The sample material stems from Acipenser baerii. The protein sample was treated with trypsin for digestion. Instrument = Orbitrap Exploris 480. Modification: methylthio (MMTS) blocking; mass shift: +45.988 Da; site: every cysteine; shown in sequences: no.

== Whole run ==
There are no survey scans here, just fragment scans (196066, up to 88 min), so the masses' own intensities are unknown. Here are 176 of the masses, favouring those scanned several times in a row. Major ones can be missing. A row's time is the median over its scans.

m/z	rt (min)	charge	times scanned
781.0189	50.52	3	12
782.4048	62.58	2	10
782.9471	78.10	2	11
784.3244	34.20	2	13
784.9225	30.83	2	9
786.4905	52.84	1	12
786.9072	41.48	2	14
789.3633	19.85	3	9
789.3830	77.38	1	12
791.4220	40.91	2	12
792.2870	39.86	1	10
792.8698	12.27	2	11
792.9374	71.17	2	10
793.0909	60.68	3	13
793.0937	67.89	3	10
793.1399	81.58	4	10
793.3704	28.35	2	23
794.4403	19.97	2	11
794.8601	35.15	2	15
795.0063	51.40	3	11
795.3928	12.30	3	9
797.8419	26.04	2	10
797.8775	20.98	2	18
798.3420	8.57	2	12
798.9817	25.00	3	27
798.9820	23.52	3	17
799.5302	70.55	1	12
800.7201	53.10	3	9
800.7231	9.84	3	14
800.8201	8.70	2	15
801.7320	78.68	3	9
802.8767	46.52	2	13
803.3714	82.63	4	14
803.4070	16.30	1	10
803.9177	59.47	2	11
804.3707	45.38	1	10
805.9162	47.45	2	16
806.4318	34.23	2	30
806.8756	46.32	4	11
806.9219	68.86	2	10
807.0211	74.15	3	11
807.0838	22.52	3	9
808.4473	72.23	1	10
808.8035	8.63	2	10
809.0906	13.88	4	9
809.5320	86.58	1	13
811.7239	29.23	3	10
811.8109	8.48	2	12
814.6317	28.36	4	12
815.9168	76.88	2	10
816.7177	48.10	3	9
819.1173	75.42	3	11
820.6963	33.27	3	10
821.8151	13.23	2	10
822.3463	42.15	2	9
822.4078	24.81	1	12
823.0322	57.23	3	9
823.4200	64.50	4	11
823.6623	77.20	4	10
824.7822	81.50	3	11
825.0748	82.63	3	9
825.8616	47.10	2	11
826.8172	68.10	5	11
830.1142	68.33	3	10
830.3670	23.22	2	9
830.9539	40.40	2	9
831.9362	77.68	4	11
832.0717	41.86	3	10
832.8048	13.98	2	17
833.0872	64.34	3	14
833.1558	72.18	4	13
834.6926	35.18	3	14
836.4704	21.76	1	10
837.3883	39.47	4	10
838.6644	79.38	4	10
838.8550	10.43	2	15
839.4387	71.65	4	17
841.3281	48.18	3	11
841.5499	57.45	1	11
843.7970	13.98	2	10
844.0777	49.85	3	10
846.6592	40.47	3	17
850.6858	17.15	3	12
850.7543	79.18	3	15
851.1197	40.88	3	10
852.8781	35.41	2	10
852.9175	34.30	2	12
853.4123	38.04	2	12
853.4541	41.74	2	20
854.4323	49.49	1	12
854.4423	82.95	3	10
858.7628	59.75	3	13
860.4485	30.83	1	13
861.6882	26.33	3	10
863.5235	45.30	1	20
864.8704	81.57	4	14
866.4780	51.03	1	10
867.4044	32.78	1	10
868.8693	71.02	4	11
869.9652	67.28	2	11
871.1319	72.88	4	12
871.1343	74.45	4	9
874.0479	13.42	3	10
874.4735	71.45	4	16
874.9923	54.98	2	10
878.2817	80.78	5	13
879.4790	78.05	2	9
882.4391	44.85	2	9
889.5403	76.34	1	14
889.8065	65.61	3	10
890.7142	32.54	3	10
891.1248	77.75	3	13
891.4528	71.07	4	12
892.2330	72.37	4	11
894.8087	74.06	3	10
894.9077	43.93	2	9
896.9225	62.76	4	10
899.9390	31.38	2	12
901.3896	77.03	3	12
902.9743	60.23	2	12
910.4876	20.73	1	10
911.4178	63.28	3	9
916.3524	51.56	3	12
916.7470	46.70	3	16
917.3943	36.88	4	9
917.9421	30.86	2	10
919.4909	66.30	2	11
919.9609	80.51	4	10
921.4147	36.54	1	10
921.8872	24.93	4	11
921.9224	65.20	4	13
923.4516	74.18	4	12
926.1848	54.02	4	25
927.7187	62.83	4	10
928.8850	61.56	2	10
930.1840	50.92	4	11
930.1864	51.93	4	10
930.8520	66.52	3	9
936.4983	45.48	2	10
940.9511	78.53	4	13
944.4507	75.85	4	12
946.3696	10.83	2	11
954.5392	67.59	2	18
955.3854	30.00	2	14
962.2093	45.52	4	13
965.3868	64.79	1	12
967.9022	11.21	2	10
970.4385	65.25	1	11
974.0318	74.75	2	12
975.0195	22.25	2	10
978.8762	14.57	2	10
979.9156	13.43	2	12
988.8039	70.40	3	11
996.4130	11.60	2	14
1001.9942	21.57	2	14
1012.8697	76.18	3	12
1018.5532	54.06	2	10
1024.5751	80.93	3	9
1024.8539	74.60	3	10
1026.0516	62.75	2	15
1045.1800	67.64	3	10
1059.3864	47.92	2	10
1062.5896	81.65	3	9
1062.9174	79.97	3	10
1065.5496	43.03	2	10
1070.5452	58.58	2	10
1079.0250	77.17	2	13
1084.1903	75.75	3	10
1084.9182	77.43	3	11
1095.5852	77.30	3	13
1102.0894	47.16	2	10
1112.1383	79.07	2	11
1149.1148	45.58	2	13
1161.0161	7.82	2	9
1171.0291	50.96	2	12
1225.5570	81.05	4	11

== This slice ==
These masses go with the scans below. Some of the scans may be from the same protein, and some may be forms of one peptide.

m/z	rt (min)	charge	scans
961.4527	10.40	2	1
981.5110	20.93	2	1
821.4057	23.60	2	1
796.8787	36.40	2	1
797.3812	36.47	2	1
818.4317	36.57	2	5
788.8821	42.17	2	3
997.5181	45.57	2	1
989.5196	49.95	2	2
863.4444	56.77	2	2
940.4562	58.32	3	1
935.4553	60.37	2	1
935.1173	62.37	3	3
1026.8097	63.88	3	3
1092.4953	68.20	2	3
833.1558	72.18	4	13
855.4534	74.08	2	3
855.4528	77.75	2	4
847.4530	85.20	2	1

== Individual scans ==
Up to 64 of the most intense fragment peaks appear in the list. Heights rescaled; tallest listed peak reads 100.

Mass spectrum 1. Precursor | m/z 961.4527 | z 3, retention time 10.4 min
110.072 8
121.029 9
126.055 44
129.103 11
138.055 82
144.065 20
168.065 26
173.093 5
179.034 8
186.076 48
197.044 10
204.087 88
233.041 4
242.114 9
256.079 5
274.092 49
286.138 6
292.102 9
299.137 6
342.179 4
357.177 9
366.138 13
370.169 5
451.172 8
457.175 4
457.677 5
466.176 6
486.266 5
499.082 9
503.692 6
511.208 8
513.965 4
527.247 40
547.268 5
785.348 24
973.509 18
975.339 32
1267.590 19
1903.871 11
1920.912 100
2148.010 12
Possible identities: not identified

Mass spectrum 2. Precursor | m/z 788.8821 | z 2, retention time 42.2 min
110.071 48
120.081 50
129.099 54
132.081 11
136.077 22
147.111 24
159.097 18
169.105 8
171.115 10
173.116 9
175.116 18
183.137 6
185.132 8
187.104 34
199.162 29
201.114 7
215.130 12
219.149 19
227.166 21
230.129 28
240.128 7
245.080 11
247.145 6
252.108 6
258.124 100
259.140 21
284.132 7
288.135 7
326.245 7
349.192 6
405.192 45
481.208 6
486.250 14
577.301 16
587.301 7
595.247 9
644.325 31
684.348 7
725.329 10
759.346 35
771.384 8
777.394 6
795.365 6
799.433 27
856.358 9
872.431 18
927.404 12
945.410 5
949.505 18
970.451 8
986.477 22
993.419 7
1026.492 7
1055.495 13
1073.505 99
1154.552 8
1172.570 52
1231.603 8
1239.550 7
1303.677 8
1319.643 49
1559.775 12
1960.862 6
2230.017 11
Possible identities:
1. AWFVSNIDGTHMAK, high
From: Glucose-6-phosphate isomerase (Pgi, A8QXL4, Acipenser ruthenus)
Assignments: 147.111 is y1, 349.192 is y3, 486.250 is y4, 587.301 is y5, 644.325 is y6, 759.346 is y7, 872.431 is y8, 986.477 is y9, 1073.505 is y10, 1172.570 is y11, 1319.643 is y12, 258.124 is b2, 405.192 is b3, 1055.495 is y10-H2O, 1154.552 is y11-H2O, 230.129 is a2, 219.149 is int(FV-CO), 247.145 is int(FV), 110.071 is immonium H, 120.081 is immonium F

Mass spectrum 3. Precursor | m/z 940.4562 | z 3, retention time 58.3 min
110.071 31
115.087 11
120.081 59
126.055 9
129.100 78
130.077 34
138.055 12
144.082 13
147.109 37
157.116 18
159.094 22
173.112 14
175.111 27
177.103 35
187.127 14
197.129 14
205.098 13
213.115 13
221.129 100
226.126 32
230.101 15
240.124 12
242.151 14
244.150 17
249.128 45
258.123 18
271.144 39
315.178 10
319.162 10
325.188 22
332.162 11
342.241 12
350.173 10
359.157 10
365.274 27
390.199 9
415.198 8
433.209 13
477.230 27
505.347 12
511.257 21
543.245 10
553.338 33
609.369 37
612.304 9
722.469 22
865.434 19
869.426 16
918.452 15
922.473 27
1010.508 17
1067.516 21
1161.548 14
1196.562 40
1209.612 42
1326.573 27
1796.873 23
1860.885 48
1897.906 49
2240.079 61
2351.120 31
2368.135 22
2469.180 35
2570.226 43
Possible identities:
1. TFTTQETITNAESAKEW(ox)FLQSAGDK, low
From: Glucose-6-phosphate isomerase (Pgi, A8QXL4, Acipenser ruthenus), if the peptide is right
Assignments: 319.162 is y3, 390.199 is y4, 477.230 is y5, 865.434 is y8, 1067.516 is y9, 1196.562 is y10, 1796.873 is y16, 1897.906 is y17, 249.128 is b2, 350.173 is b3, 2351.120 is y21-H2O, 332.162 is b3-H2O, 433.209 is b4-H2O, 221.129 is a2, 359.157 is int(TQE), 120.081 is immonium F, 159.094 is immonium W

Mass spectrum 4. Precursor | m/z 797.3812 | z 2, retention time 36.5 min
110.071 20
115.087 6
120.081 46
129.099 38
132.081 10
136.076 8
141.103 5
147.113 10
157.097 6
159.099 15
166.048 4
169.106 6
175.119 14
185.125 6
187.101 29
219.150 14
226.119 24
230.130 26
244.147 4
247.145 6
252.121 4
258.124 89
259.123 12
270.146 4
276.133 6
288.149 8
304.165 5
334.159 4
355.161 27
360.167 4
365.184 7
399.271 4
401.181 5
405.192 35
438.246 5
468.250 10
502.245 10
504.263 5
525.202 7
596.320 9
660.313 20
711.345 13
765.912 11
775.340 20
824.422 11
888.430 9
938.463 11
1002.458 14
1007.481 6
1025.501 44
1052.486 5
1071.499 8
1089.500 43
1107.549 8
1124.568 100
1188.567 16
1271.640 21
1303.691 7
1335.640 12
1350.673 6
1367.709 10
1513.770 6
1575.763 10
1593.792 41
Possible identities:
1. AWFVSNIDGTHM(ox)AK with an M+1 precursor, high
From: Glucose-6-phosphate isomerase (Pgi, A8QXL4, Acipenser ruthenus)
Assignments: 147.113 is y1, 365.184 is y3, 502.245 is y4, 660.313 is y6, 775.340 is y7, 888.430 is y8, 1002.458 is y9, 1089.500 is y10, 1188.567 is y11, 1335.640 is y12, 258.124 is b2, 405.192 is b3, 504.263 is b4, 438.246 is y4-CH4SO, 596.320 is y6-CH4SO, 711.345 is y7-CH4SO, 824.422 is y8-CH4SO, 938.463 is y9-CH4SO, 1025.501 is y10-CH4SO, 1071.499 is y10-H2O, 1124.568 is y11-CH4SO, 1271.640 is y12-CH4SO, 230.130 is a2, 110.071 is immonium H, 120.081 is immonium F

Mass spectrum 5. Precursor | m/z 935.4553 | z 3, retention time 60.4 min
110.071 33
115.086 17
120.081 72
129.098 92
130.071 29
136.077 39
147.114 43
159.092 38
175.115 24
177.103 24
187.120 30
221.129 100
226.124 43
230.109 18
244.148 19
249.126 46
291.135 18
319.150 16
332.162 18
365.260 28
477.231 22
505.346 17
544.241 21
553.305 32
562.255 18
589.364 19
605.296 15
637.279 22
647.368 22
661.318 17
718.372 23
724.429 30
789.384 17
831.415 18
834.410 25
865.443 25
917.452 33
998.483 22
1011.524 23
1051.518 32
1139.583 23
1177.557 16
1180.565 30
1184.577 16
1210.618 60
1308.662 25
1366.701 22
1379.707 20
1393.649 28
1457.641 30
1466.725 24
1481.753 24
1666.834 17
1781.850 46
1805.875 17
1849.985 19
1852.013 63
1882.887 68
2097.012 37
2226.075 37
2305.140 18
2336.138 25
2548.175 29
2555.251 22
Possible identities:
1. TFTTQETITN(deam)AESAKEWFLQSAGDK, fairly high
From: Glucose-6-phosphate isomerase (Pgi, A8QXL4, Acipenser ruthenus)
Assignments: 147.114 is y1, 477.231 is y5, 605.296 is y6, 718.372 is y7, 865.443 is y8, 1051.518 is y9, 1180.565 is y10, 1308.662 is y11, 1379.707 is y12, 1466.725 is y13, 1666.834 is y15, 1781.850 is y16, 1882.887 is y17, 998.483 is y18 2+, 2097.012 is y19, 2226.075 is y20, 1177.557 is y21 2+, 249.126 is b2, 230.109 is y5-H2O 2+, 789.384 is y14-H2O 2+, 2336.138 is y21-H2O, 332.162 is b3-H2O, 562.255 is b5-NH3, 221.129 is a2, 120.081 is immonium F, 159.092 is immonium W

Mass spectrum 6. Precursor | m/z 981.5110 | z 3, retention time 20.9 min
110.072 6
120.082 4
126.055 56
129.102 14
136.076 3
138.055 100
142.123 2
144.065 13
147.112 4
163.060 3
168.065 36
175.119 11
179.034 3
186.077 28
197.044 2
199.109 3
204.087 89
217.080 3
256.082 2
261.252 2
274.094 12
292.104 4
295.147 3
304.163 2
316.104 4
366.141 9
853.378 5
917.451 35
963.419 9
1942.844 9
Possible identities: unassigned

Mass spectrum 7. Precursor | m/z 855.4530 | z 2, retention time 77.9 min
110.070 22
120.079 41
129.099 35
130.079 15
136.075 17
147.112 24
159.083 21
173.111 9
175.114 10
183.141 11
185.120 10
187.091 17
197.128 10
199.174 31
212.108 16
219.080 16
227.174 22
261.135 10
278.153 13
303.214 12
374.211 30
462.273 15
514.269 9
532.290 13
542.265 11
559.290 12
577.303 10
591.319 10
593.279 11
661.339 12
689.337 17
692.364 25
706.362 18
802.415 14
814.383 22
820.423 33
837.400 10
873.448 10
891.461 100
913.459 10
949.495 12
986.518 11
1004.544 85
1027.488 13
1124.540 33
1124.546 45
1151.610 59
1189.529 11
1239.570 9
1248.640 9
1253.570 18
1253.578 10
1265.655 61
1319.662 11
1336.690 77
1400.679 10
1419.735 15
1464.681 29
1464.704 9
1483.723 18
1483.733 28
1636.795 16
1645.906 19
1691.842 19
Possible identities:
1. ILM(ox)ANFLAQTEALMK, high
From: Glucose-6-phosphate isomerase (Pgi, A8QXL4, Acipenser ruthenus)
Assignments: 147.112 is y1, 278.153 is y2, 462.273 is y4, 591.319 is y5, 692.364 is y6, 820.423 is y7, 891.461 is y8, 1004.544 is y9, 1151.610 is y10, 1265.655 is y11, 1336.690 is y12, 1483.733 is y13, 227.174 is b2, 374.211 is b3, 559.290 is b5, 706.362 is b6, 1319.662 is b12, 1419.735 is y13-CH4SO, 542.265 is b5-NH3, 689.337 is b6-NH3, 802.415 is b7-NH3, 873.448 is b8-NH3, 219.080 is int(M(ox)A), 120.079 is immonium F

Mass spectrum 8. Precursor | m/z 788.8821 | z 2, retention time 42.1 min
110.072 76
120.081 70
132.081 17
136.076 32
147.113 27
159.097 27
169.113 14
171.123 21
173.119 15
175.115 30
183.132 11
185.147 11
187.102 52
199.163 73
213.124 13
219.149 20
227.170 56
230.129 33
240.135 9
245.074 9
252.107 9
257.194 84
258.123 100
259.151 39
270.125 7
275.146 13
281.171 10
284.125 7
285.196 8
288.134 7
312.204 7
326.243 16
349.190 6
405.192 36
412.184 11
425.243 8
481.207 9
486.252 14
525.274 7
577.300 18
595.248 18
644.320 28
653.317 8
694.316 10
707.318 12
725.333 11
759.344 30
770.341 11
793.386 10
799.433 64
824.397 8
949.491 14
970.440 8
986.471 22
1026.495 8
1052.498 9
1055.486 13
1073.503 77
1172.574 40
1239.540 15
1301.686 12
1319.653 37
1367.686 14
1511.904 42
The same precursor as scan 2 and at about the same time. Recurring here: that scan's y3, y4, y6, y7, y9, y10, y11 and y12.
Possible identities:
1. AWFVSNIDGTHMAK, high
From: Glucose-6-phosphate isomerase (Pgi, A8QXL4, Acipenser ruthenus)
Assignments: 147.113 is y1, 349.190 is y3, 486.252 is y4, 644.320 is y6, 759.344 is y7, 986.471 is y9, 1073.503 is y10, 1172.574 is y11, 1319.653 is y12, 258.123 is b2, 405.192 is b3, 1055.486 is y10-H2O, 707.318 is b13-NH3 2+, 230.129 is a2, 110.072 is immonium H, 120.081 is immonium F

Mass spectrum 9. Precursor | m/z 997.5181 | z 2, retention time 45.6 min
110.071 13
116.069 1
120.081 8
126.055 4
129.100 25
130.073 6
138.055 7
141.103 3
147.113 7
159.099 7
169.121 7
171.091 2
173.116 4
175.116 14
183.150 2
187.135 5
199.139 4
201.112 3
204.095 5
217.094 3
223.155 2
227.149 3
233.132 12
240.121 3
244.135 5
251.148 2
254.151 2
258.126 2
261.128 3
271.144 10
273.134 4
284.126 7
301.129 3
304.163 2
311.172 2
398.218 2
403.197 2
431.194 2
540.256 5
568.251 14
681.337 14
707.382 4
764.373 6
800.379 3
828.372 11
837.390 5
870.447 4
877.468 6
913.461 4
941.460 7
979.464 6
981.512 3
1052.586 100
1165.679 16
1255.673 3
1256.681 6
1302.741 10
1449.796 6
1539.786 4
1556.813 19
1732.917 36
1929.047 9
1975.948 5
Possible identities:
1. M(ox)IPADFHIPVQTQNPIR with an M+1 precursor, fairly high
From: Glucose-6-phosphate isomerase (Pgi, A8QXL4, Acipenser ruthenus)
Assignments: 175.116 is y1, 1052.586 is y9, 1165.679 is y10, 1302.741 is y11, 1449.796 is y12, 1732.917 is y15, 261.128 is b2, 828.372 is b7, 941.460 is b8, 764.373 is b7-CH4SO, 233.132 is a2, 800.379 is a7, 913.461 is a8, 284.126 is int(PAD), 398.218 is int(FHI), 431.194 is int(PADF), 568.251 is int(PADFH), 681.337 is int(PADFHI), 110.071 is immonium H, 120.081 is immonium F

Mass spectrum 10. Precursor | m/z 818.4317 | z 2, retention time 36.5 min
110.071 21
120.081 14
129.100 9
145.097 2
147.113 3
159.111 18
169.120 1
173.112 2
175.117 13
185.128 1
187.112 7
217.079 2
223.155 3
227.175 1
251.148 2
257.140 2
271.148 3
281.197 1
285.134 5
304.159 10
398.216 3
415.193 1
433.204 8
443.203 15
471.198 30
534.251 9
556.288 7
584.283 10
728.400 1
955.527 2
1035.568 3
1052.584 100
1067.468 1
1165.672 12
Possible identities:
1. ADFHIPVQTQNPIR, fairly high
From: Glucose-6-phosphate isomerase (Pgi, A8QXL4, Acipenser ruthenus)
Assignments: 175.117 is y1, 728.400 is y6, 955.527 is y8, 1052.584 is y9, 1165.672 is y10, 471.198 is b4, 584.283 is b5, 1035.568 is y9-NH3, 443.203 is a4, 556.288 is a5, 223.155 is int(HI-CO), 251.148 is int(HI), 257.140 is int(FH-CO), 285.134 is int(FH), 398.216 is int(FHI), 110.071 is immonium H, 120.081 is immonium F

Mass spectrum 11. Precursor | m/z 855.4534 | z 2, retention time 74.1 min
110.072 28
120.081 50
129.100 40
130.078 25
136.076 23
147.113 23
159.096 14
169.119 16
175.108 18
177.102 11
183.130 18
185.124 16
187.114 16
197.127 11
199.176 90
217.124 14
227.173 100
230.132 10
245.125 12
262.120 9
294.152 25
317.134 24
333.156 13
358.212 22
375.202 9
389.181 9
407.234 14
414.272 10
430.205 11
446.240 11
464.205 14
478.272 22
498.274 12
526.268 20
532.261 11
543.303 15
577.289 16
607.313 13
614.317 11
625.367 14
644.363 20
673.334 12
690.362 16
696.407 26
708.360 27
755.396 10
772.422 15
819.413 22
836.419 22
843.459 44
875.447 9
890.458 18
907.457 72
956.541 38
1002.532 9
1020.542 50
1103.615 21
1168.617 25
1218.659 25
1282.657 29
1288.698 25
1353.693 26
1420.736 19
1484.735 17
Possible identities:
1. ILMANFLAQTEALM(ox)K, high
From: Glucose-6-phosphate isomerase (Pgi, A8QXL4, Acipenser ruthenus)
Assignments: 147.113 is y1, 294.152 is y2, 407.234 is y3, 478.272 is y4, 607.313 is y5, 708.360 is y6, 836.419 is y7, 907.457 is y8, 1020.542 is y9, 227.173 is b2, 358.212 is b3, 543.303 is b5, 690.362 is b6, 1002.532 is b9, 414.272 is y4-CH4SO, 644.363 is y6-CH4SO, 772.422 is y7-CH4SO, 843.459 is y8-CH4SO, 956.541 is y9-CH4SO, 1103.615 is y10-CH4SO, 1288.698 is y12-CH4SO, 526.268 is b5-NH3, 673.334 is b6-NH3, 333.156 is int(ANF), 375.202 is int(NFL), 446.240 is int(ANFL), 120.081 is immonium F

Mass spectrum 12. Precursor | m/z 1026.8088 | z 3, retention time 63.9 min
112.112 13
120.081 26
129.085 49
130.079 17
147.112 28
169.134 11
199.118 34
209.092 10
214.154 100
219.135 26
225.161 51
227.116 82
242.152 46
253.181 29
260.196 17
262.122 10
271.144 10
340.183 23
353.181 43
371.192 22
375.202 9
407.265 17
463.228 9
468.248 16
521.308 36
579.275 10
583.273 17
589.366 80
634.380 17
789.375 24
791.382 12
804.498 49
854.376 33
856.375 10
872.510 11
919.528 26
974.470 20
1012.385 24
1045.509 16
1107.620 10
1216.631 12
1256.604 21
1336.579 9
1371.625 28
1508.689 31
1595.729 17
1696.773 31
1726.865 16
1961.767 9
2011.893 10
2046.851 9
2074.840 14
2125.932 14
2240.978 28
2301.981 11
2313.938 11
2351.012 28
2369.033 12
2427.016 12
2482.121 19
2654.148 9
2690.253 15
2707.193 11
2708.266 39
Possible identities:
1. QIEPELQDNSEVTSHDCSTN(deam)GLINFIK, high
From: Glucose-6-phosphate isomerase (Pgi, A8QXL4, Acipenser ruthenus)
Assignments: 147.112 is y1, 260.196 is y2, 407.265 is y3, 521.308 is y4, 634.380 is y5, 804.498 is y7, 919.528 is y8, 1107.620 is y10, 1256.604 is y11, 1371.625 is y12, 1508.689 is y13, 1595.729 is y14, 1696.773 is y15, 2011.893 is y18, 2125.932 is y19, 2240.978 is y20, 2369.033 is y21, 2482.121 is y22, 2708.266 is y24, 242.152 is b2, 371.192 is b3, 468.248 is b4, 1336.579 is b24 2+, 2351.012 is y21-H2O, 2690.253 is y24-H2O, 353.181 is b3-H2O, 579.275 is b5-H2O, 2313.938 is b21-H2O, 2427.016 is b22-H2O, 2654.148 is b24-H2O, 214.154 is a2, 375.202 is int(INF), 583.273 is int(PELQD), 120.081 is immonium F

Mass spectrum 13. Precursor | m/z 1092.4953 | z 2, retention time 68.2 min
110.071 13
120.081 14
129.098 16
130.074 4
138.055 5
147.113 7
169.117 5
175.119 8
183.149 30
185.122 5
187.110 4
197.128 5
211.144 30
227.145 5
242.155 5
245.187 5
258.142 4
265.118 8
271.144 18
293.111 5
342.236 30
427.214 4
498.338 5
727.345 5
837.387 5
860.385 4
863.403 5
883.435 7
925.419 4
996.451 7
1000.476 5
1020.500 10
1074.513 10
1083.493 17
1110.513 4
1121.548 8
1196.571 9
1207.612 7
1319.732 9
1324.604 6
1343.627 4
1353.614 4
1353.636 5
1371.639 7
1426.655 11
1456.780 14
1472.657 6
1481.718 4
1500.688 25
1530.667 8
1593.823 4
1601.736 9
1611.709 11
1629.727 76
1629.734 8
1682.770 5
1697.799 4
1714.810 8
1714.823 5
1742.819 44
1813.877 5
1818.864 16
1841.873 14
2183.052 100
Possible identities: no reliable match

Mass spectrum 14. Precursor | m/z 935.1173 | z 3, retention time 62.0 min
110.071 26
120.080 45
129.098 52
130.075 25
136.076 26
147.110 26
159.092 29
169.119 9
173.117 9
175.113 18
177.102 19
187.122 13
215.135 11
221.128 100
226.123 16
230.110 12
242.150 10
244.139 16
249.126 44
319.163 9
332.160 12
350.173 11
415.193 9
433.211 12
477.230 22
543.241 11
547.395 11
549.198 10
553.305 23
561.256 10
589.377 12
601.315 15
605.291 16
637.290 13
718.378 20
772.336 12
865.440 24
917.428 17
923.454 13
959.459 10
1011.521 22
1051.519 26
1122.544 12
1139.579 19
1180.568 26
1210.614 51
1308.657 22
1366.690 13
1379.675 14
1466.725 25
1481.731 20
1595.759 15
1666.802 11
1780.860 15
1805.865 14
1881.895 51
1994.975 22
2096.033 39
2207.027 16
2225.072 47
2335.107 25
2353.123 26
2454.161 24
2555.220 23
Against scan 5, the neutral mass is about 1.01 Da lighter. The peaks in common include that scan's y6, y7, y8, y9, y10, y11, y13 and y15. Shifted by that mass: that scan's y16 to 1780.860, y17 to 1881.895, y19 to 2096.033, y20 to 2225.072.
Possible identities:
1. TFTTQETITNAESAKEWFLQSAGDK, high
From: Glucose-6-phosphate isomerase (Pgi, A8QXL4, Acipenser ruthenus)
Assignments: 147.110 is y1, 319.163 is y3, 477.230 is y5, 605.291 is y6, 718.378 is y7, 865.440 is y8, 1051.519 is y9, 1180.568 is y10, 1308.657 is y11, 1379.675 is y12, 1466.725 is y13, 1595.759 is y14, 1666.802 is y15, 1780.860 is y16, 1881.895 is y17, 1994.975 is y18, 2096.033 is y19, 2225.072 is y20, 2353.123 is y21, 2454.161 is y22, 2555.220 is y23, 249.126 is b2, 350.173 is b3, 230.110 is y5-H2O 2+, 2207.027 is y20-H2O, 2335.107 is y21-H2O, 332.160 is b3-H2O, 433.211 is b4-H2O, 561.256 is b5-H2O, 221.128 is a2, 242.150 is int(LQ), 120.080 is immonium F, 159.092 is immonium W

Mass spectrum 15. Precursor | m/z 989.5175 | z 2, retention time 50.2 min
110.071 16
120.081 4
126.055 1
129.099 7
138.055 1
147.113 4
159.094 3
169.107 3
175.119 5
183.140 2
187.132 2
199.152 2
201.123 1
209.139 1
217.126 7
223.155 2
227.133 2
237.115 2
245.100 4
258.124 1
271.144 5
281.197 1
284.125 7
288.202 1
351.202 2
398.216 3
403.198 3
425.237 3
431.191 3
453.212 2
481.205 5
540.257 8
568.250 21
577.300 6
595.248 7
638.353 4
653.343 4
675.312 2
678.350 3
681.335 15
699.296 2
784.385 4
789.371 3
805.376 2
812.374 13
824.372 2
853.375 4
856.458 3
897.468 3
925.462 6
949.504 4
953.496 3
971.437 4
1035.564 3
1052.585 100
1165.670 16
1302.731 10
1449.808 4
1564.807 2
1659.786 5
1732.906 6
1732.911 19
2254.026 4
Possible identities:
1. MIPADFHIPVQTQNPIR with an M+1 precursor, high
From: Glucose-6-phosphate isomerase (Pgi, A8QXL4, Acipenser ruthenus)
Assignments: 175.119 is y1, 288.202 is y2, 856.458 is y7, 1052.585 is y9, 1165.670 is y10, 1302.731 is y11, 1449.808 is y12, 1564.807 is y13, 1732.911 is y15, 675.312 is b6, 812.374 is b7, 925.462 is b8, 1035.564 is y9-NH3, 784.385 is a7, 897.468 is a8, 284.125 is int(PAD), 398.216 is int(FHI), 431.191 is int(PADF), 568.250 is int(PADFH), 681.335 is int(PADFHI), 110.071 is immonium H, 120.081 is immonium F

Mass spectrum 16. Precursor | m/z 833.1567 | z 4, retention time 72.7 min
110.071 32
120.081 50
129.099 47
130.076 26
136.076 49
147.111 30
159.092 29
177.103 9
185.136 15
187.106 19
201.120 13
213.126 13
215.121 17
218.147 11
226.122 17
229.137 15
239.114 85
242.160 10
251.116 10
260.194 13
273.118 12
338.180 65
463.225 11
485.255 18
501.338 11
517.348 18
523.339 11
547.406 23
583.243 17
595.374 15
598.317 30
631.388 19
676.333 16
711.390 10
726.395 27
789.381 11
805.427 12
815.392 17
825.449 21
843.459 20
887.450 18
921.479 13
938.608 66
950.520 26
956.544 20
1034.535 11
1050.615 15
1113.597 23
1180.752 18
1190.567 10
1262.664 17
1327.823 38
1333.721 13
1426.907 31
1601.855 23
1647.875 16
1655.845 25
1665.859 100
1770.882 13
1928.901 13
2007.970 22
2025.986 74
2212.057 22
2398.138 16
Possible identities:
1. VDYSTGPIVWGEPGTN(deam)GQHAFYQLIHQGTR, fairly high
From: Glucose-6-phosphate isomerase (Pgi, A8QXL4, Acipenser ruthenus)
Assignments: 598.317 is y5, 711.390 is y6, 1262.664 is y10, 1333.721 is y11, 1655.845 is y14, 1770.882 is y15, 2025.986 is y18, 2212.057 is y20, 2398.138 is y21, 130.076 is y2-NH3 2+, 2007.970 is y18-H2O, 1190.567 is y21-H2O 2+, 815.392 is b8-H2O, 187.106 is a2, 110.071 is immonium H, 120.081 is immonium F, 136.076 is immonium Y, 159.092 is immonium W

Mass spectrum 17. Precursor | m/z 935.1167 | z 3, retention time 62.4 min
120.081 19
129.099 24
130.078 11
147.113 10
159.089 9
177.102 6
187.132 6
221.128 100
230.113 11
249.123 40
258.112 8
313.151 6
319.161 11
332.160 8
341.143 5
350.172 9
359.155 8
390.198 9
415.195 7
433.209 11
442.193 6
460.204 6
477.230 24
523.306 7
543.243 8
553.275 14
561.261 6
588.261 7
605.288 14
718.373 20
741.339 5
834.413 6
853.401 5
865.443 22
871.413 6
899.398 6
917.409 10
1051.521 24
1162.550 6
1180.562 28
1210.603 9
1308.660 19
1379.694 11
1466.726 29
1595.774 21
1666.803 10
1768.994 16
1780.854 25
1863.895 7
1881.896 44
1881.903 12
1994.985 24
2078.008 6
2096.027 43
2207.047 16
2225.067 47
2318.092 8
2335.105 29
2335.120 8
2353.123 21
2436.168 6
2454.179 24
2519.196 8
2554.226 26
The same precursor as scan 14 and at about the same time. Recurring here: that scan's y15, y16, y17, y18, y19, y20, y21 and y22.
Possible identities:
1. TFTTQETITNAESAKEWFLQSAGDK, high
From: Glucose-6-phosphate isomerase (Pgi, A8QXL4, Acipenser ruthenus)
Assignments: 147.113 is y1, 319.161 is y3, 390.198 is y4, 477.230 is y5, 605.288 is y6, 718.373 is y7, 865.443 is y8, 1051.521 is y9, 1180.562 is y10, 1308.660 is y11, 1379.694 is y12, 1466.726 is y13, 1595.774 is y14, 1666.803 is y15, 1780.854 is y16, 1881.896 is y17, 1994.985 is y18, 2096.027 is y19, 2225.067 is y20, 2353.123 is y21, 2454.179 is y22, 249.123 is b2, 350.172 is b3, 460.204 is y5-NH3, 230.113 is y5-H2O 2+, 588.261 is y6-NH3, 1162.550 is y10-H2O, 1863.895 is y17-H2O, 2078.008 is y19-H2O, 2207.047 is y20-H2O, 2335.120 is y21-H2O, 2436.168 is y22-H2O, 332.160 is b3-H2O, 433.209 is b4-H2O, 561.261 is b5-H2O, 221.128 is a2, 341.143 is int(TQE-H2O), 359.155 is int(TQE), 120.081 is immonium F

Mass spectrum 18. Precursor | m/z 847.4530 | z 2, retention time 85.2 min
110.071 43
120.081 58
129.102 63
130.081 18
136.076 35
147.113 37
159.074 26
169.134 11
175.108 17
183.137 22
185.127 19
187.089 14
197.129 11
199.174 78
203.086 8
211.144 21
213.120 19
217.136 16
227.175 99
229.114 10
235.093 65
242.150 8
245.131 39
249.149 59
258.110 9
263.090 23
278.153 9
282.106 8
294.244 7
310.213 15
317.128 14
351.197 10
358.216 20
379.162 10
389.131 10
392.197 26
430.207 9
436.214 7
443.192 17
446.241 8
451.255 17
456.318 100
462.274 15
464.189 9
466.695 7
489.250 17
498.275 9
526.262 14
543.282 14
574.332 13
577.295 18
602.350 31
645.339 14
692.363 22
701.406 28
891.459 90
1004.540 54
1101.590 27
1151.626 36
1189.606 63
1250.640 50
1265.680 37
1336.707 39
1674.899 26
Against scan 7, this peptide measures about 16.00 Da lighter. The peaks in common include that scan's y1, y2, y4, y6, y8, y9, y10 and y12. Moved by the same mass: scan 7's b3 to 358.216.
Possible identities:
1. ILMANFLAQTEALMK, high
From: Glucose-6-phosphate isomerase (Pgi, A8QXL4, Acipenser ruthenus)
Assignments: 147.113 is y1, 278.153 is y2, 462.274 is y4, 692.363 is y6, 891.459 is y8, 446.241 is y8 2+, 1004.540 is y9, 1151.626 is y10, 1336.707 is y12, 227.175 is b2, 358.216 is b3, 129.102 is y1-H2O, 526.262 is b5-NH3, 317.128 is int(MAN), 120.081 is immonium F

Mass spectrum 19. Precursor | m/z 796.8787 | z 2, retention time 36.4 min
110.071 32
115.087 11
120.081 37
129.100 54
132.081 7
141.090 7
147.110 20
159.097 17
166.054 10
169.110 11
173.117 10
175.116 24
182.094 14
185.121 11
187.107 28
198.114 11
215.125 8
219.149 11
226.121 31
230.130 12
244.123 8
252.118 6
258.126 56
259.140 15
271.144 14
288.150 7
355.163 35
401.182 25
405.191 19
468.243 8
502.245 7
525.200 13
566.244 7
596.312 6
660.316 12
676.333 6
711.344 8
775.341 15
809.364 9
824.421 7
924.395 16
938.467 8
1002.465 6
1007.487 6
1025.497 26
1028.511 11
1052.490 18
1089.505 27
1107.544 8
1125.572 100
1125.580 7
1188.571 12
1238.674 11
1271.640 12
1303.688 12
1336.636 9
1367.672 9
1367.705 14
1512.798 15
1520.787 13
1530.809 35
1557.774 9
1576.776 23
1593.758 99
Relative to scan 2, the neutral mass is about 15.99 Da heavier. Recurring here: scan 2's b2 and b3. Moved by the same mass: scan 2's y4 to 502.245, y6 to 660.316, y7 to 775.341, y9 to 1002.465, y10 to 1089.505.
Possible identities:
1. AWFVSNIDGTHM(ox)AK, high
From: Glucose-6-phosphate isomerase (Pgi, A8QXL4, Acipenser ruthenus)
Assignments: 502.245 is y4, 660.316 is y6, 775.341 is y7, 1002.465 is y9, 1089.505 is y10, 1188.571 is y11, 258.126 is b2, 405.191 is b3, 711.344 is y7-CH4SO, 938.467 is y9-CH4SO, 1025.497 is y10-CH4SO, 1271.640 is y12-CH4SO, 230.130 is a2, 110.071 is immonium H, 120.081 is immonium F

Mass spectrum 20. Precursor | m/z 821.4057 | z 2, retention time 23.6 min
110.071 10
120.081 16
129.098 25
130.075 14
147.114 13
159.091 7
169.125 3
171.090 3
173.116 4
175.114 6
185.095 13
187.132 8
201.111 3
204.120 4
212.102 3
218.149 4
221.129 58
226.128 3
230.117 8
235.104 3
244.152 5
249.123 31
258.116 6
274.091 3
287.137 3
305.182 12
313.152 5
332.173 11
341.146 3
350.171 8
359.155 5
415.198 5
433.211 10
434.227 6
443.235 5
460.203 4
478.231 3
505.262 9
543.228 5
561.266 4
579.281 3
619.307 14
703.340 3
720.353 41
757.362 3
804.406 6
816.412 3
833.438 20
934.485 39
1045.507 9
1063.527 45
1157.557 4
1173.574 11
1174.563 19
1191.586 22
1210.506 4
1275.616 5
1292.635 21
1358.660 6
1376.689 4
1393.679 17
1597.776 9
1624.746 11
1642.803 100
Against scan 17, the neutral mass is about 1161.53 Da lighter. Shared peaks include that scan's b2, b3 and y1. Shifted by that mass: scan 17's y15 to 505.262 (y5 here), y17 to 720.353 (y7 here), y18 to 833.438 (y8 here), y19 to 934.485 (y9 here), y20 to 1063.527 (y10 here).
Possible identities:
1. TFTTQETITNAESAK, high
From: Glucose-6-phosphate isomerase (Pgi, A8QXL4, Acipenser ruthenus)
Assignments: 147.114 is y1, 218.149 is y2, 305.182 is y3, 434.227 is y4, 505.262 is y5, 619.307 is y6, 720.353 is y7, 833.438 is y8, 934.485 is y9, 1063.527 is y10, 1191.586 is y11, 1292.635 is y12, 1393.679 is y13, 249.123 is b2, 350.171 is b3, 579.281 is b5, 816.412 is y8-NH3, 1173.574 is y11-H2O, 1174.563 is y11-NH3, 1275.616 is y12-NH3, 433.211 is b4-H2O, 561.266 is b5-H2O, 221.129 is a2, 287.137 is int(TNA), 341.146 is int(TQE-H2O), 359.155 is int(TQE), 460.203 is int(TTQE), 478.231 is int(FTTQ), 120.081 is immonium F

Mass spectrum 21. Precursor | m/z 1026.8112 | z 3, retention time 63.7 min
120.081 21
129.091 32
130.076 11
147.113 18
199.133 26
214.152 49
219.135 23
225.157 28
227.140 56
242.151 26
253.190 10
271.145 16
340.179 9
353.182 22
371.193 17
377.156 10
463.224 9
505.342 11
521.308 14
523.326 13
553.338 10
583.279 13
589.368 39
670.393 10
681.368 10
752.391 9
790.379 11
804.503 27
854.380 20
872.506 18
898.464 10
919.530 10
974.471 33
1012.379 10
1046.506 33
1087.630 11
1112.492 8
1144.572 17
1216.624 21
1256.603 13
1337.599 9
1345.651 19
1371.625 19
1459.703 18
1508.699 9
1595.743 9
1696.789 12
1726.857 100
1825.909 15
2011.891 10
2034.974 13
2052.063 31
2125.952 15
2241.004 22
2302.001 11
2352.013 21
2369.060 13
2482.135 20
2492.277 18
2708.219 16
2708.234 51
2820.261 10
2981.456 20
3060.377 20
The same precursor as scan 12 and at about the same time. Shared peaks include scan 12's y14, y15, y18, y19, y20, y21, y22 and y24.
Possible identities:
1. QIEPELQDNSEVTSHDCSTN(deam)GLINFIK, high
From: Glucose-6-phosphate isomerase (Pgi, A8QXL4, Acipenser ruthenus)
Assignments: 147.113 is y1, 521.308 is y4, 804.503 is y7, 919.530 is y8, 1256.603 is y11, 1371.625 is y12, 1508.699 is y13, 1595.743 is y14, 1696.789 is y15, 2011.891 is y18, 2125.952 is y19, 2241.004 is y20, 2369.060 is y21, 2482.135 is y22, 2708.219 is y24, 242.151 is b2, 371.193 is b3, 854.380 is b15 2+, 1112.492 is y20-NH3 2+, 2352.013 is y21-NH3, 2820.261 is y25-NH3, 353.182 is b3-H2O, 214.152 is a2, 583.279 is int(PELQD), 120.081 is immonium F

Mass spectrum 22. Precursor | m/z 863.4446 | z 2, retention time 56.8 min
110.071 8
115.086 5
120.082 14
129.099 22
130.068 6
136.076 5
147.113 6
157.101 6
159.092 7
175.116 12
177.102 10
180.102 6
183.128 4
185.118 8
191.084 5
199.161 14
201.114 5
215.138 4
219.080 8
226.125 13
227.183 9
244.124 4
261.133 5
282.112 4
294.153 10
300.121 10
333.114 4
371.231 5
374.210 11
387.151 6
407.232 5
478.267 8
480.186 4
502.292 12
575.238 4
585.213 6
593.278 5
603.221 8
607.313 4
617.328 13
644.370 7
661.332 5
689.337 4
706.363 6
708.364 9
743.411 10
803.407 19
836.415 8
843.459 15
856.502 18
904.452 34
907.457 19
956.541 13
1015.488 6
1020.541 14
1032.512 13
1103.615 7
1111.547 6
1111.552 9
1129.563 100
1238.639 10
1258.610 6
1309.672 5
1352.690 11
Compared with scan 11, this peptide measures about 15.98 Da heavier. Recurring here: scan 11's y2, y3, y4, y5, y6, y7, y8 and y9.
Possible identities:
1. ILM(ox)ANFLAQTEALM(ox)K, high
From: Glucose-6-phosphate isomerase (Pgi, A8QXL4, Acipenser ruthenus)
Assignments: 147.113 is y1, 294.153 is y2, 407.232 is y3, 478.267 is y4, 607.313 is y5, 708.364 is y6, 836.415 is y7, 907.457 is y8, 1020.541 is y9, 1352.690 is y12, 374.210 is b3, 706.363 is b6, 843.459 is y8-CH4SO, 956.541 is y9-CH4SO, 1103.615 is y10-CH4SO, 689.337 is b6-NH3, 120.082 is immonium F

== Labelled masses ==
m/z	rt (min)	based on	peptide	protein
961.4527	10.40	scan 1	unknown	-
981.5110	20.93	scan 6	unknown	-
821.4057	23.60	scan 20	TFTTQETITNAESAK	Pgi
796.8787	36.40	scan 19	AWFVSNIDGTHM(ox)AK	Pgi
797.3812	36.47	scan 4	AWFVSNIDGTHM(ox)AK with an M+1 precursor	Pgi
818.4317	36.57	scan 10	ADFHIPVQTQNPIR	Pgi
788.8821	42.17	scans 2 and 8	AWFVSNIDGTHMAK	Pgi
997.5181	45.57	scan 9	M(ox)IPADFHIPVQTQNPIR with an M+1 precursor	Pgi
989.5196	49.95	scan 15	MIPADFHIPVQTQNPIR with an M+1 precursor	Pgi
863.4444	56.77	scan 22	ILM(ox)ANFLAQTEALM(ox)K	Pgi
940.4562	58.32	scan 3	TFTTQETITNAESAKEW(ox)FLQSAGDK (only a guess)	Pgi, if the peptide is right
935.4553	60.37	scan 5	TFTTQETITN(deam)AESAKEWFLQSAGDK	Pgi
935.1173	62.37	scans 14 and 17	TFTTQETITNAESAKEWFLQSAGDK	Pgi
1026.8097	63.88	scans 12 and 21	QIEPELQDNSEVTSHDCSTN(deam)GLINFIK	Pgi
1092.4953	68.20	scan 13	unknown	-
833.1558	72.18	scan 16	VDYSTGPIVWGEPGTN(deam)GQHAFYQLIHQGTR	Pgi
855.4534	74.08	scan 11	ILMANFLAQTEALM(ox)K	Pgi
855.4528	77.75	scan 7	ILM(ox)ANFLAQTEALMK	Pgi
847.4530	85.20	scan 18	ILMANFLAQTEALMK	Pgi

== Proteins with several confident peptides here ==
- Scans 2, 4, 5, 7, 8, 9, 10, 11, 12, 14, 15, 16, 17, 18, 19, 20, 21 and 22: 8 peptides of Glucose-6-phosphate isomerase (Pgi, A8QXL4, Acipenser ruthenus). These scans cover residues 182-195, 213-237, 372-418, 425-439 and 525-551 of its 555 residues. Scan 3 may belong here too.